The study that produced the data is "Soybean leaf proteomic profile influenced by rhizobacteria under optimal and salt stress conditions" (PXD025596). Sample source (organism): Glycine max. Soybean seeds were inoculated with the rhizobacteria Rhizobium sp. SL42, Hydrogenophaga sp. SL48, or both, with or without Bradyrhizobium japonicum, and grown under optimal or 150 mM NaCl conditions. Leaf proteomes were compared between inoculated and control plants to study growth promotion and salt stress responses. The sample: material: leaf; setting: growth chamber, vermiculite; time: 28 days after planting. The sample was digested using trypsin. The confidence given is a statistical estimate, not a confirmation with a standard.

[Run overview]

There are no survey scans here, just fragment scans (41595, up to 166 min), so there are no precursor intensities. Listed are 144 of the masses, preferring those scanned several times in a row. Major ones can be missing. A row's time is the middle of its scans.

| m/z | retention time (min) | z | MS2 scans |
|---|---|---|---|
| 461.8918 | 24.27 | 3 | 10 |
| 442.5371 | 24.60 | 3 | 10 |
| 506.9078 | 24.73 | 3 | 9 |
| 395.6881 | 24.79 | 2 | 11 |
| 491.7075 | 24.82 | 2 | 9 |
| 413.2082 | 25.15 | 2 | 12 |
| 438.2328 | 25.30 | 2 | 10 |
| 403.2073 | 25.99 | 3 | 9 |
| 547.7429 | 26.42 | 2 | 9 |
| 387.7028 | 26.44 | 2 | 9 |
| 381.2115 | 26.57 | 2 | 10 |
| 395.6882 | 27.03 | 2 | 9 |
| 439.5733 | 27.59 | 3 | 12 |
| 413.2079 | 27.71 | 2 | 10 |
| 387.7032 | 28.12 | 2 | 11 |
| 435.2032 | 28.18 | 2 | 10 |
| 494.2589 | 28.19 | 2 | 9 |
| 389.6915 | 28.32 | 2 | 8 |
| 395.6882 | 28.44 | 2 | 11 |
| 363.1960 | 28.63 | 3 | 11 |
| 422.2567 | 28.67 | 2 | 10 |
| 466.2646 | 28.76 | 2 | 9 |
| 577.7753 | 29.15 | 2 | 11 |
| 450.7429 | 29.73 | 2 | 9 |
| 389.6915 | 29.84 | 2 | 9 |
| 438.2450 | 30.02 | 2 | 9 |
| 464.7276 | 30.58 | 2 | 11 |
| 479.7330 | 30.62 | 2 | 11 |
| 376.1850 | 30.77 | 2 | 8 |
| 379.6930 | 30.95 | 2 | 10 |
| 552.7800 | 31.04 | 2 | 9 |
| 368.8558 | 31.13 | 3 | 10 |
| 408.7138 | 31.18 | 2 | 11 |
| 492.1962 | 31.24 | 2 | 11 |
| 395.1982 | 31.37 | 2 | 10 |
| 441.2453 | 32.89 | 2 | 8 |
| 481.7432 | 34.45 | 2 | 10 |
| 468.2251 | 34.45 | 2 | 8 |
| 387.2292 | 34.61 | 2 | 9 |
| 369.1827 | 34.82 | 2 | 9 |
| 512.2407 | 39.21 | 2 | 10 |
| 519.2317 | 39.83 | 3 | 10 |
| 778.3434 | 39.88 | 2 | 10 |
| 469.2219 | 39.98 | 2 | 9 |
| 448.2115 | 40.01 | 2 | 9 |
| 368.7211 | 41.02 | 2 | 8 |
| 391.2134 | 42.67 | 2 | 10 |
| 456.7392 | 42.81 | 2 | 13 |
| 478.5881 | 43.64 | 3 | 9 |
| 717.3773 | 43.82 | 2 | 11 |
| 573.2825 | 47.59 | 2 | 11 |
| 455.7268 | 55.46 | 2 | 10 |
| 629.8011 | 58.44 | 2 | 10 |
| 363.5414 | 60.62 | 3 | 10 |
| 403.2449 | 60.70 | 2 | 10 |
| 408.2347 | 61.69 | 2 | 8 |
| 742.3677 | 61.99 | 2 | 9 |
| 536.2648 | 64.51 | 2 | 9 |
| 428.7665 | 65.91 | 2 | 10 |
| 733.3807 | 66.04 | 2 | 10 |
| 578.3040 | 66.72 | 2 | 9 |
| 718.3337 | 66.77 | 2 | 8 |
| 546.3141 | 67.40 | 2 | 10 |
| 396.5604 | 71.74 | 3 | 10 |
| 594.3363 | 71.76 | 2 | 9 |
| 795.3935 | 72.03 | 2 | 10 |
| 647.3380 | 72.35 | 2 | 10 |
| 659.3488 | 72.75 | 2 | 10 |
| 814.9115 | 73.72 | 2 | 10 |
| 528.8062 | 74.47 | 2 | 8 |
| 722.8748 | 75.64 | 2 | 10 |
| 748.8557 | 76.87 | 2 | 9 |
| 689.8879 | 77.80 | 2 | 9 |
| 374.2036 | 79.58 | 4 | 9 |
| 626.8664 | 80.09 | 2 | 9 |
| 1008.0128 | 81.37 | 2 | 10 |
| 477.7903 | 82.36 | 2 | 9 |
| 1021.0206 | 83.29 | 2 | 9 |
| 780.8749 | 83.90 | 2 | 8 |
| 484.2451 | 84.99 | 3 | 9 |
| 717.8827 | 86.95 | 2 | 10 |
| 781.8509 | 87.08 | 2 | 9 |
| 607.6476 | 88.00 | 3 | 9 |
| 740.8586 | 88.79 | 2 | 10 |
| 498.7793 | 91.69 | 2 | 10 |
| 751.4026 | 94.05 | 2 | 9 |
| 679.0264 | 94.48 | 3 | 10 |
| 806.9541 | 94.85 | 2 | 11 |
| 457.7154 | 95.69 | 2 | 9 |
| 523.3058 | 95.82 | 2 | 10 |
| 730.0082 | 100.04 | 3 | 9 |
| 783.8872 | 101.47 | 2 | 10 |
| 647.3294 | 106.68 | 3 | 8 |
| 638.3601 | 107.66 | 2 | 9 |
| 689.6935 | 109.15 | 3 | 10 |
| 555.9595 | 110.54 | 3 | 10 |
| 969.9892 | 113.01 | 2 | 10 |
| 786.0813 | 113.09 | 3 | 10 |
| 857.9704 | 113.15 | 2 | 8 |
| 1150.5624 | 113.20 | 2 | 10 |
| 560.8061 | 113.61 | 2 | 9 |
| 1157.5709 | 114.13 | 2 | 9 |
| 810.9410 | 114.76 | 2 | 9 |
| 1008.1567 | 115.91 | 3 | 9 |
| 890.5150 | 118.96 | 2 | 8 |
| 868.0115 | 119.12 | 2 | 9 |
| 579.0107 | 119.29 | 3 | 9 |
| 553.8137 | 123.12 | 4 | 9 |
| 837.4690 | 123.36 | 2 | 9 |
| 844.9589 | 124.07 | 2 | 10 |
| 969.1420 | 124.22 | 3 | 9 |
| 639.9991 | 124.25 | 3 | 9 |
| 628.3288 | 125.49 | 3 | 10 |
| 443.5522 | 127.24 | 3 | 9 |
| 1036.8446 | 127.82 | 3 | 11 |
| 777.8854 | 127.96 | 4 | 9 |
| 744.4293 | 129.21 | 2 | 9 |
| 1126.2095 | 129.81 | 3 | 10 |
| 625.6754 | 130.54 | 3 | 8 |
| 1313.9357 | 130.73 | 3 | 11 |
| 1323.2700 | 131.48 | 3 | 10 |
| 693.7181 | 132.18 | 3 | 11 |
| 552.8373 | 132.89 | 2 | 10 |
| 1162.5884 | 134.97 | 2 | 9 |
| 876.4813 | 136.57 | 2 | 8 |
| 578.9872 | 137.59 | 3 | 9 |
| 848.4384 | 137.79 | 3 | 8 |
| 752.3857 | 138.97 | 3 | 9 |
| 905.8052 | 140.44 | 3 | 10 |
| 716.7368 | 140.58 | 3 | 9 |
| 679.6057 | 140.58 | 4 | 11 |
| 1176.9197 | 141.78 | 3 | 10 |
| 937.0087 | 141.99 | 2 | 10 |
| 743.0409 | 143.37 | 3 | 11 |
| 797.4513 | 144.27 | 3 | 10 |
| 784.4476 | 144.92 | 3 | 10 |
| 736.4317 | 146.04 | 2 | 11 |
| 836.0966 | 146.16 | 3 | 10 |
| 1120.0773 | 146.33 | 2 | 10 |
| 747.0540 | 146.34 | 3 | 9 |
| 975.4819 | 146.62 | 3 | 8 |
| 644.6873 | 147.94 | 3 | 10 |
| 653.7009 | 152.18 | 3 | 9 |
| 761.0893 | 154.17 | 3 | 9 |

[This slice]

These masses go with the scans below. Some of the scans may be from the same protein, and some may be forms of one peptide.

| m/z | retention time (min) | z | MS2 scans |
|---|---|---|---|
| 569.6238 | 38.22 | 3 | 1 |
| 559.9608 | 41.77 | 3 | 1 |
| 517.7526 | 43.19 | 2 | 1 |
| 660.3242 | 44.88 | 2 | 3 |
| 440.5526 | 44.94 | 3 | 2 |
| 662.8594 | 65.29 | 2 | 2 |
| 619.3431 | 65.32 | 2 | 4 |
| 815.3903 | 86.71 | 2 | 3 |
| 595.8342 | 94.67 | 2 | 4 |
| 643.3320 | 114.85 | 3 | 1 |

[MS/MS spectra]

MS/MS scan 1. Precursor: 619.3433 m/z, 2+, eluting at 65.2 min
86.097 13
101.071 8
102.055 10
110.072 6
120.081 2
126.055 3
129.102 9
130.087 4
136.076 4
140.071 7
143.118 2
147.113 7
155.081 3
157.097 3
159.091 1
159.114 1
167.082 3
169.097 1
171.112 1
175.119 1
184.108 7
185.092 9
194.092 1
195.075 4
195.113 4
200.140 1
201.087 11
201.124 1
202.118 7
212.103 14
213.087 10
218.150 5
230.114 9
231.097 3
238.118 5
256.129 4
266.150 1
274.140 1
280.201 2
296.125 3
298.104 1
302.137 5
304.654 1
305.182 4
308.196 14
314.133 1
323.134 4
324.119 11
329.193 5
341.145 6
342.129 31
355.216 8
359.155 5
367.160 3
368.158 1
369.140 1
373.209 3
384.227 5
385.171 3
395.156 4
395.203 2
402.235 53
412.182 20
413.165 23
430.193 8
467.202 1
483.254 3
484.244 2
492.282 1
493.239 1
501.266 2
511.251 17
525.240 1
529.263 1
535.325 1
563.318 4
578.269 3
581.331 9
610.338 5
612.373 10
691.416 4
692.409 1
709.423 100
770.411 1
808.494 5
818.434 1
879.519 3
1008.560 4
Marked peaks: imm L/I (86.097) | a1 (101.071) | imm E (102.055) | y1-H2O (129.102) | y1-NH3 (130.087) | int AV-CO (143.118) | y1 (147.113) | int PS-CO (157.097) | int PS-H2O (167.082) | int AV (171.112) | int PS (185.092) | int PP (195.113) | y2-H2O (200.140) | int EA (201.087) | y2-NH3 (201.124) | a2 (202.118) | b2-H2O (212.103) | b2-NH3 (213.087) | y2 (218.150) | b2 (230.114) | int TE (231.097) | int PSA-H2O (238.118) | int PSA (256.129) | int TEA (302.137) | y3 (305.182) | int PPI (308.196) | b3-H2O (341.145) | b3-NH3 (342.129) | y7++ (355.216) | b3 (359.155) | y4-H2O (384.227) | y4 (402.235) | b4-H2O (412.182) | b4-NH3 (413.165) | b4 (430.193) | int PPIPS (492.282) | a5 (501.266) | b5-H2O (511.251) | b5 (529.263) | int PPIPSA (563.318) | precursor-H2O++ (610.338) | y6 (612.373) | y7-H2O (691.416) | y7 (709.423) | y8 (808.494) | b8-H2O (818.434)
Likeliest peptide: QTEAVPPIPSAK 99%

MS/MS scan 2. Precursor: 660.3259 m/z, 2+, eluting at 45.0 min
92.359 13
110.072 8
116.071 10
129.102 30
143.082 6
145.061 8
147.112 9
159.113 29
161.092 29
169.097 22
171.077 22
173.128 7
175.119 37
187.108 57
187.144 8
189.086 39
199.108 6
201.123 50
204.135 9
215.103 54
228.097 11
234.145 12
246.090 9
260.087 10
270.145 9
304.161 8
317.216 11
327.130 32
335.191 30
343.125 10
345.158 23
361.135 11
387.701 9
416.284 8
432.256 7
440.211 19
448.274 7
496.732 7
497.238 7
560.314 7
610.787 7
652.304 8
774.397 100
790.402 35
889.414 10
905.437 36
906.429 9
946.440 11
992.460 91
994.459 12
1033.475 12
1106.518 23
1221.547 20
Marked peaks: y1 (175.119) | a2 (187.108) | b2 (215.103) | y2 (304.161) | y3 (432.256) | y8++ (496.732) | y8++ 13C (497.238) | y4 (560.314) | y10++ (610.787) | y6 (790.402) | y7 (905.437) | y8 (992.460)
Likeliest peptide: VDISDETQKER 99%

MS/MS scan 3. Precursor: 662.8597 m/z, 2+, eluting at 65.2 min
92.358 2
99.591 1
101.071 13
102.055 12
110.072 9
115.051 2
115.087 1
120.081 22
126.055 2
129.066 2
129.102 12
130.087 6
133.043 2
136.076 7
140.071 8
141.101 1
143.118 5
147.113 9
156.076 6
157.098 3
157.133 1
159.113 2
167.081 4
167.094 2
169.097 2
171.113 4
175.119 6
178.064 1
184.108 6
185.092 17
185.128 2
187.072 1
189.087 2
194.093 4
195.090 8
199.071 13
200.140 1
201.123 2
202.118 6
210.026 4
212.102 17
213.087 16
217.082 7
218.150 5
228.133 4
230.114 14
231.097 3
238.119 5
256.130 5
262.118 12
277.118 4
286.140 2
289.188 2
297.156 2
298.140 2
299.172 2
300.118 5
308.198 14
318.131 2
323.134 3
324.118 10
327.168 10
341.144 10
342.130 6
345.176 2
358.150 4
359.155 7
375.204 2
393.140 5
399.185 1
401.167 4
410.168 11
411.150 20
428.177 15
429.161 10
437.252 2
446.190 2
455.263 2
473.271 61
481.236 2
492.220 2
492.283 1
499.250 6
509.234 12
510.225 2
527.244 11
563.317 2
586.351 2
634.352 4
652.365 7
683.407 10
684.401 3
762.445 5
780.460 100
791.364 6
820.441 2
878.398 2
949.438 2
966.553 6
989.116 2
Marked peaks: a1 (101.071) | imm E (102.055) | y1-H2O (129.102) | y1-NH3 (130.087) | y1 (147.113) | int PS-CO (157.098) | int PS-H2O (167.081) | int PS (185.092) | int ES-CO (189.087) | int ES-H2O (199.071) | y2-H2O (200.140) | y2-NH3 (201.123) | a2 (202.118) | b2-H2O (212.102) | b2-NH3 (213.087) | int ES (217.082) | y2 (218.150) | b2 (230.114) | int TE (231.097) | int PSA-H2O (238.119) | int PSA (256.130) | y3 (289.188) | int TES-H2O (300.118) | int PPI (308.198) | int TES (318.131) | int PSAA (327.168) | b3-H2O (341.144) | b3-NH3 (342.130) | b3 (359.155) | b4-H2O (428.177) | b4-NH3 (429.161) | b4 (446.190) | y5-H2O (455.263) | y5 (473.271) | int PPIPS (492.283) | b5-H2O (527.244) | int PPIPSA (563.317) | y6 (586.351) | y7 (683.407) | y8-H2O (762.445) | y8 (780.460) | y10 (966.553)
Likeliest peptide: QTESVPPIPSAAK 99%

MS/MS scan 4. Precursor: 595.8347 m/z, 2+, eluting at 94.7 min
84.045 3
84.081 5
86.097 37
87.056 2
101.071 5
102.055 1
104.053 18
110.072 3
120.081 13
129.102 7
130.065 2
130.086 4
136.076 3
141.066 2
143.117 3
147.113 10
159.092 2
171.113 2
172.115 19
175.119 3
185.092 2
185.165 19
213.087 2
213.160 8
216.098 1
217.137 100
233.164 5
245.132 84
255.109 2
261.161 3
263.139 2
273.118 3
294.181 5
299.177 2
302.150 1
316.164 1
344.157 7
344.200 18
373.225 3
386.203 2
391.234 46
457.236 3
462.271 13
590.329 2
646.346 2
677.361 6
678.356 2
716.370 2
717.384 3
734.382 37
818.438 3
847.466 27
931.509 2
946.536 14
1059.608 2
Marked peaks: imm Q-NH3 (84.045) | imm K-NH3 (84.081) | imm L/I (86.097) | imm Q (101.071) | imm M (104.053) | imm F (120.081) | y1-H2O (129.102) | y1-NH3 (130.086) | int IG-CO (143.117) | y1 (147.113) | int IG (171.113) | int LV-CO (185.165) | int LV (213.160) | int SQ (216.098) | a2 (217.137) | b2 (245.132) | int GSQ-H2O (255.109) | int GSQ (273.118) | y2 (294.181) | int APF (316.164) | int GSQA (344.157) | b3 (344.200) | y3-H2O (373.225) | int IGSQ (386.203) | y3 (391.234) | y4 (462.271) | y5 (590.329) | y6 (677.361) | y7-H2O (716.370) | y7 (734.382) | y8 (847.466) | y9 (946.536)
Likeliest peptide: MLVIGSQAPFK 99%

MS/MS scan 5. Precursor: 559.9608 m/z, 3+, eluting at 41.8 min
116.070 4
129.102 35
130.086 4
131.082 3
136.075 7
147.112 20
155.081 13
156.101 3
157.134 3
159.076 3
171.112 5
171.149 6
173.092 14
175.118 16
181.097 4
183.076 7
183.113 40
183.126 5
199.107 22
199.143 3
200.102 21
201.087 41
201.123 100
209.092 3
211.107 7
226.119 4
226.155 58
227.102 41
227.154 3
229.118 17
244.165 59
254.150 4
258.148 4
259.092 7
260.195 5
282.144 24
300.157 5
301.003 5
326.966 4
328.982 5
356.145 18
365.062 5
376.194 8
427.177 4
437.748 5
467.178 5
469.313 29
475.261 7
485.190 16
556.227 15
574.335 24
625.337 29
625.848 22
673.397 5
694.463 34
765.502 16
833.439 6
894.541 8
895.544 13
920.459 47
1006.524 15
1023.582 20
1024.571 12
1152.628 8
Marked peaks: y1-H2O (129.102) | y1-NH3 (130.086) | y1 (147.112) | a2 (201.123) | b2-H2O (211.107) | y2-H2O (226.155) | b2 (229.118) | y2 (244.165) | b3-H2O (282.144) | b3 (300.157) | int EPE (356.145) | y4 (469.313) | int EPEE (485.190) | int PEEEA (556.227) | y11++ (625.337) | y6 (694.463) | y7 (765.502) | y8 (894.541) | y9 (1023.582) | y10 (1152.628)
Likeliest peptide: EVAEPEEEAPKPKPK 99%

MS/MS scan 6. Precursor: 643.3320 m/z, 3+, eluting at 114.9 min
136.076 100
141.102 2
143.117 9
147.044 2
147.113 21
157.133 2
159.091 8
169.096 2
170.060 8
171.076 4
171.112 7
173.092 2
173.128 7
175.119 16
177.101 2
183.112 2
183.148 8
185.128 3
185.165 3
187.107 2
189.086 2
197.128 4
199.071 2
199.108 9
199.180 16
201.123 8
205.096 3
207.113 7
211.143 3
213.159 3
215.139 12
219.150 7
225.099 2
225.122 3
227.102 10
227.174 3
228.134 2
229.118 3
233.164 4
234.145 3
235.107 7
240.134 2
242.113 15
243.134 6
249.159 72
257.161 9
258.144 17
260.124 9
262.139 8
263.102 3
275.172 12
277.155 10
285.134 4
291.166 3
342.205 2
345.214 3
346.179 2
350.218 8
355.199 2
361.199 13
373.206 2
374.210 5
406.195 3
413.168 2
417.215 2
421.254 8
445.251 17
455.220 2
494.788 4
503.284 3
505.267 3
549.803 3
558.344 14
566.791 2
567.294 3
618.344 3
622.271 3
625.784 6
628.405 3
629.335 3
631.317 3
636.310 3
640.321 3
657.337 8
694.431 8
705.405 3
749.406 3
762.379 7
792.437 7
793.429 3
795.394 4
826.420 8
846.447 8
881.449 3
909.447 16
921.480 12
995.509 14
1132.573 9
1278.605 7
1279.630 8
Marked peaks: imm Y (136.076) | y1 (147.113) | int STA-H2O (242.113) | a2 (249.159) | y2-H2O (257.161) | y2-NH3 (258.144) | int STA (260.124) | y2 (275.172) | b2 (277.155) | b3-H2O (346.179) | int ISTA (373.206) | int IYE (406.195) | y4 (503.284) | y9++ (566.791) | b10++ (567.294) | y10-H2O++ (631.317) | y10++ (640.321) | y6 (795.394) | y14++ (826.420) | y8 (995.509) | y9 (1132.573) | y10 (1279.630)
Likeliest peptide: YISTALFHSIYEEVQK 99%

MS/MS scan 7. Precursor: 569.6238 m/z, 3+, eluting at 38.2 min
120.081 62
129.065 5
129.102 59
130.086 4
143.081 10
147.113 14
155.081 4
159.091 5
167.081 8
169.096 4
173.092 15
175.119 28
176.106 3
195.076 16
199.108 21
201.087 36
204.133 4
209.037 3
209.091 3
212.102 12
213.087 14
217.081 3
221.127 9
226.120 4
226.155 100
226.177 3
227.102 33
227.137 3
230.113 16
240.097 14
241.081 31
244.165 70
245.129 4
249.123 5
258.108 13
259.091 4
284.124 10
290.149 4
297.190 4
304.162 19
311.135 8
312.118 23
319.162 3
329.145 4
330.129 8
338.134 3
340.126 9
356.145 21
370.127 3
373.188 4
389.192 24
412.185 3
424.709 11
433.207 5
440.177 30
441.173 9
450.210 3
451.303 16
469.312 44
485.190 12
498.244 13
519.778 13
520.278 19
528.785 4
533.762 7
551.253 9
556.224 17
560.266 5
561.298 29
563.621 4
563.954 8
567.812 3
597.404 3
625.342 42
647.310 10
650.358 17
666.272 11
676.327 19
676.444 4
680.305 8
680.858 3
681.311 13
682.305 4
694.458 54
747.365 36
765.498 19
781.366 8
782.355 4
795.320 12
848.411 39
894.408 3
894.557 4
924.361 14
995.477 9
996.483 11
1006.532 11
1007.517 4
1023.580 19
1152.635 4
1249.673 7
Marked peaks: y1-H2O (129.102) | y1-NH3 (130.086) | y1 (147.113) | y2-H2O (226.155) | y2-NH3 (227.137) | a2 (230.113) | b2-H2O (240.097) | b2-NH3 (241.081) | y2 (244.165) | b2 (258.108) | int APK (297.190) | b3-H2O (311.135) | b3-NH3 (312.118) | b3 (329.145) | int EAE (330.129) | int EPE-H2O (338.134) | int EPE (356.145) | b4-H2O (440.177) | y4-H2O (451.303) | y4 (469.312) | int EPEE (485.190) | int PEEEA (556.224) | precursor-H2O+++ (563.621) | precursor-NH3+++ (563.954) | y10-H2O++ (567.812) | y5 (597.404) | y11++ (625.342) | b6-H2O (666.272) | y12-H2O++ (680.858) | y6 (694.458) | y7 (765.498) | b7-H2O (795.320) | b8-H2O (924.361) | y9 (1023.580) | y10 (1152.635) | y11 (1249.673)
Likeliest peptide: QEAEPEEEAPKPKPK 99%

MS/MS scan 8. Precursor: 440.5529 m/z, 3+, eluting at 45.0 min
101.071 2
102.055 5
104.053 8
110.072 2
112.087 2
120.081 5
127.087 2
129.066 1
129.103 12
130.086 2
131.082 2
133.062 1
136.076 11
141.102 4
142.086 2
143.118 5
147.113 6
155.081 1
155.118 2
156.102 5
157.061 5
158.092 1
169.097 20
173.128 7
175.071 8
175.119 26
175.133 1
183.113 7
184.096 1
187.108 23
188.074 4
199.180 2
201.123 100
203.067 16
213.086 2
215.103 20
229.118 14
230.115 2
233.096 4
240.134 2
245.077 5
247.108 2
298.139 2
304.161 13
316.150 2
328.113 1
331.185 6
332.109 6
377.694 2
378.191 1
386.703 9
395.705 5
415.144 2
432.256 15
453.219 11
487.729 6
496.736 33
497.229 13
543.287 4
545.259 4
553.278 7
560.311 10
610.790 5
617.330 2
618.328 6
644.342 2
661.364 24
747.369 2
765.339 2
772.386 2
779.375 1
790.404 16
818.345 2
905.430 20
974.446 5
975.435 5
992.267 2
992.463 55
Same neutral mass as scan 2, at another charge and at about the same time. The peaks in common include that scan's y2, y3, y4, y6, y7, y8, y8++ and y10++.
Marked peaks: imm Q (101.071) | imm E (102.055) | imm R-NH3 (112.087) | y1-NH3 (158.092) | int IS-CO (173.128) | int SD-CO (175.071) | y1 (175.119) | int IS-H2O (183.113) | a2 (187.108) | int IS (201.123) | int SD (203.067) | b2 (215.103) | int DI (229.118) | int TQ (230.115) | int DE (245.077) | int DIS-H2O (298.139) | y2 (304.161) | int DIS (316.150) | y5++ (331.185) | int SDE (332.109) | y6-H2O++ (386.703) | y6++ (395.705) | y3 (432.256) | y7++ (453.219) | y8-H2O++ (487.729) | y8++ (496.736) | y4-NH3 (543.287) | y9++ (553.278) | y4 (560.311) | y10++ (610.790) | y5-NH3 (644.342) | y5 (661.364) | y6 (790.404) | y7 (905.430) | y8-H2O (974.446) | y8-NH3 (975.435) | y8 (992.463)
Likeliest peptide: VDISDETQKER 99%

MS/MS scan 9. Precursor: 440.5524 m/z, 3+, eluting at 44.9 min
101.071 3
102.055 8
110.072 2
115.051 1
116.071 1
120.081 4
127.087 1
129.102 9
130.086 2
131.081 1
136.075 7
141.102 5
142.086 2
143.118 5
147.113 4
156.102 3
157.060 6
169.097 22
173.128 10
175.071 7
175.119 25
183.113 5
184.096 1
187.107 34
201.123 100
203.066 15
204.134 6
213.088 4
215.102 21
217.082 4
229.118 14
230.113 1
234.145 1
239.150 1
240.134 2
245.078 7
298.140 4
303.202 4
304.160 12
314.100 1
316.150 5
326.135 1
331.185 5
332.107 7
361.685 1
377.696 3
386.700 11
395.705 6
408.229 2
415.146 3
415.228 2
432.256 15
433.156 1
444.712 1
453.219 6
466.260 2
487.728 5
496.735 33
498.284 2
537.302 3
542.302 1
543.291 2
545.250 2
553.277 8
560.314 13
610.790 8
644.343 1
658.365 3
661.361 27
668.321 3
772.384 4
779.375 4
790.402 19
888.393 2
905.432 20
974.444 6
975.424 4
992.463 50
Same precursor as scan 8 and at about the same time. Recurring here: that scan's y6, y6++, y7, y7++, y8, y8++, y9++ and y10++.
Marked peaks: imm Q (101.071) | imm E (102.055) | int IS-CO (173.128) | int SD-CO (175.071) | y1 (175.119) | int IS-H2O (183.113) | a2 (187.107) | int IS (201.123) | int SD (203.066) | b2 (215.102) | int DE-CO (217.082) | int DI (229.118) | int TQ (230.113) | int DE (245.078) | int DIS-H2O (298.140) | y2 (304.160) | int SDE-H2O (314.100) | int DIS (316.150) | y5++ (331.185) | int SDE (332.107) | y6-H2O++ (386.700) | y6++ (395.705) | y3-NH3 (415.228) | y3 (432.256) | int SDET (433.156) | y7++ (453.219) | y8-H2O++ (487.728) | y8++ (496.735) | y4-H2O (542.302) | y4-NH3 (543.291) | y9++ (553.277) | y4 (560.314) | y10++ (610.790) | y5 (661.361) | y6 (790.402) | b8 (888.393) | y7 (905.432) | y8-H2O (974.444) | y8 (992.463)
Likeliest peptide: VDISDETQKER 99%

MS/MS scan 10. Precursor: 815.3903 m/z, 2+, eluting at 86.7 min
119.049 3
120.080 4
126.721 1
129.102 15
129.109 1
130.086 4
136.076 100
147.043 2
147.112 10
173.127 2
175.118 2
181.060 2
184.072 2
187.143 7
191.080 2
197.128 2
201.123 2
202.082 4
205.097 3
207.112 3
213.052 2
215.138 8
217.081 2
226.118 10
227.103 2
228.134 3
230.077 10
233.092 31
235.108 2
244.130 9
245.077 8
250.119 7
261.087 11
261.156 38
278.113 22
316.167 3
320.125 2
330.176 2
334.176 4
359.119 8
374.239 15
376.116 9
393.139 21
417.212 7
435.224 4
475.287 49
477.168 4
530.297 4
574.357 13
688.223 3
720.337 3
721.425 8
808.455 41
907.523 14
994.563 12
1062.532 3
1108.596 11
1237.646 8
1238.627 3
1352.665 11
Marked peaks: imm F (120.080) | y1-H2O (129.102) | y1-NH3 (130.086) | imm Y (136.076) | y1 (147.112) | int VT-CO (173.127) | int NS-H2O (184.072) | int TL-CO (187.143) | int TL-H2O (197.128) | int VT (201.123) | int NS (202.082) | int SF-CO (207.112) | int TL (215.138) | int DE-CO (217.081) | int LN (228.134) | int ND (230.077) | int SF (235.108) | y2-NH3 (244.130) | int DE (245.077) | a2 (250.119) | b2-NH3 (261.087) | y2 (261.156) | b2 (278.113) | int VSF-H2O (316.167) | int VSF (334.176) | int NDE (359.119) | y3 (374.239) | b3-NH3 (376.116) | b3 (393.139) | int SFVT (435.224) | y4 (475.287) | y5 (574.357) | y6 (721.425) | y7 (808.455) | y8 (907.523) | y9 (994.563) | y10 (1108.596) | y11 (1237.646) | y12 (1352.665)
Likeliest peptide: YNDENSVSFVTLNK 99%

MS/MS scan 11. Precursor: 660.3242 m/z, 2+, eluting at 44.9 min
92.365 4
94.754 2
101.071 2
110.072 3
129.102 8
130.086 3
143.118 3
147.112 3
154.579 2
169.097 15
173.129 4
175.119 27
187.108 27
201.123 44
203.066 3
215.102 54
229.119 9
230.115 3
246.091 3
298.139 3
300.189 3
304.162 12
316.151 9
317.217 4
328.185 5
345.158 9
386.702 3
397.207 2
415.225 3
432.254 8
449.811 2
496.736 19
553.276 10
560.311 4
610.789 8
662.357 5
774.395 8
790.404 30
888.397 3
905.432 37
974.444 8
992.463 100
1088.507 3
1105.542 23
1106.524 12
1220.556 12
Same neutral mass as scan 9, at another charge and at about the same time. The peaks in common include that scan's y3, y4, y6, y7, y8, y8++, y9++ and y10++.
Marked peaks: imm Q (101.071) | int IS-CO (173.129) | y1 (175.119) | a2 (187.108) | int IS (201.123) | int SD (203.066) | b2 (215.102) | int DI (229.119) | int TQ (230.115) | int DIS-H2O (298.139) | a3 (300.189) | y2 (304.162) | int DIS (316.151) | b3 (328.185) | y6-H2O++ (386.702) | b4-H2O (397.207) | y3 (432.254) | y8++ (496.736) | y9++ (553.276) | y4 (560.311) | y10++ (610.789) | y6 (790.404) | b8 (888.397) | y7 (905.432) | y8-H2O (974.444) | y8 (992.463) | y9-NH3 (1088.507) | y9 (1105.542)
Likeliest peptide: VDISDETQKER 99%

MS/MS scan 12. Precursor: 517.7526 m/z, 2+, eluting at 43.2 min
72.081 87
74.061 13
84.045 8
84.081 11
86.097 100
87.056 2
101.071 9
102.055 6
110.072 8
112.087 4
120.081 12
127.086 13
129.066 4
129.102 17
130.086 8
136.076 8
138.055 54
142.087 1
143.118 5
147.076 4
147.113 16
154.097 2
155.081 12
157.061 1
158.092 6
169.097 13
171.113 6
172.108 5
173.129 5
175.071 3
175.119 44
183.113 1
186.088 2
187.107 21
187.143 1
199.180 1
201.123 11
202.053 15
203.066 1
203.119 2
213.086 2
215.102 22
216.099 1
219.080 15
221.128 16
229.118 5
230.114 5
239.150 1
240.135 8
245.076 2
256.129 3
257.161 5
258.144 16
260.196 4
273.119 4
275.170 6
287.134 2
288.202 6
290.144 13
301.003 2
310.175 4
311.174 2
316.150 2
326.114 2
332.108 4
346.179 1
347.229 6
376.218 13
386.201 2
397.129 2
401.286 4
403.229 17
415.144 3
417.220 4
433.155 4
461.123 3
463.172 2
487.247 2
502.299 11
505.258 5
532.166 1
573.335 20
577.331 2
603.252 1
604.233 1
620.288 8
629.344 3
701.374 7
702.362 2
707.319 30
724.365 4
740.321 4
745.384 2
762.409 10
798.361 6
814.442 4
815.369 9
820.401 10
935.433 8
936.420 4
Relative to scan 11, the neutral mass is about 285.14 Da lighter. Shared peaks include scan 11's b2. Moved by the same mass: that scan's y3 to 147.113 (y1 here), y4 to 275.170 (y2 here), y6 to 505.258 (y4 here), y7 to 620.288 (y5 here), y8 to 707.319 (y6 here).
Marked peaks: imm V (72.081) | imm T (74.061) | imm E-H2O (84.045) | imm K-NH3 (84.081) | imm L/I (86.097) | imm Q (101.071) | imm E (102.055) | y1-H2O (129.102) | y1-NH3 (130.086) | y1 (147.113) | a2 (187.107) | b2 (215.102) | y2-H2O (257.161) | y2-NH3 (258.144) | y2 (275.170) | b3-H2O (310.175) | int DIS (316.150) | int SDE (332.108) | y3 (376.218) | int SDET (433.155) | y4-H2O (487.247) | y4 (505.258) | y5 (620.288) | y6 (707.319) | y7 (820.401) | y8 (935.433)
Likeliest peptide: VDISDETQK 99%

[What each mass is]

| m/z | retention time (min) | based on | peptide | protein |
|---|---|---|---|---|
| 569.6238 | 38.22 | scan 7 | QEAEPEEEAPKPKPK | a variant or close relative of EF1Bgamma2 |
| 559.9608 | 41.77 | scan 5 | EVAEPEEEAPKPKPK | EF1Bgamma2 |
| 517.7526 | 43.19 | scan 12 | VDISDETQK | EF1Bgamma2 |
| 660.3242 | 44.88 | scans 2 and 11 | VDISDETQKER | EF1Bgamma2 |
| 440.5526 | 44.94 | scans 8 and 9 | VDISDETQKER | EF1Bgamma2 |
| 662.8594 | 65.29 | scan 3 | QTESVPPIPSAAK | a variant or close relative of EF1Bgamma2 |
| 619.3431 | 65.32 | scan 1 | QTEAVPPIPSAK | EF1Bgamma2 |
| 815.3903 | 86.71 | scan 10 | YNDENSVSFVTLNK | EF1Bgamma2 |
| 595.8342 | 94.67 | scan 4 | MLVIGSQAPFK | EF1Bgamma2 |
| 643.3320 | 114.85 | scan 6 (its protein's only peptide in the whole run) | YISTALFHSIYEEVQK | Cysteine synthase (K7KBZ4) (rests on one peptide) |

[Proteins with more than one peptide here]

- Scans 1, 2, 3, 4, 5, 7, 8, 9, 10, 11 and 12: 8 peptides of EF1Bgamma class glutathione S-transferase (EF1Bgamma2, I1LTA4) or of its close relatives.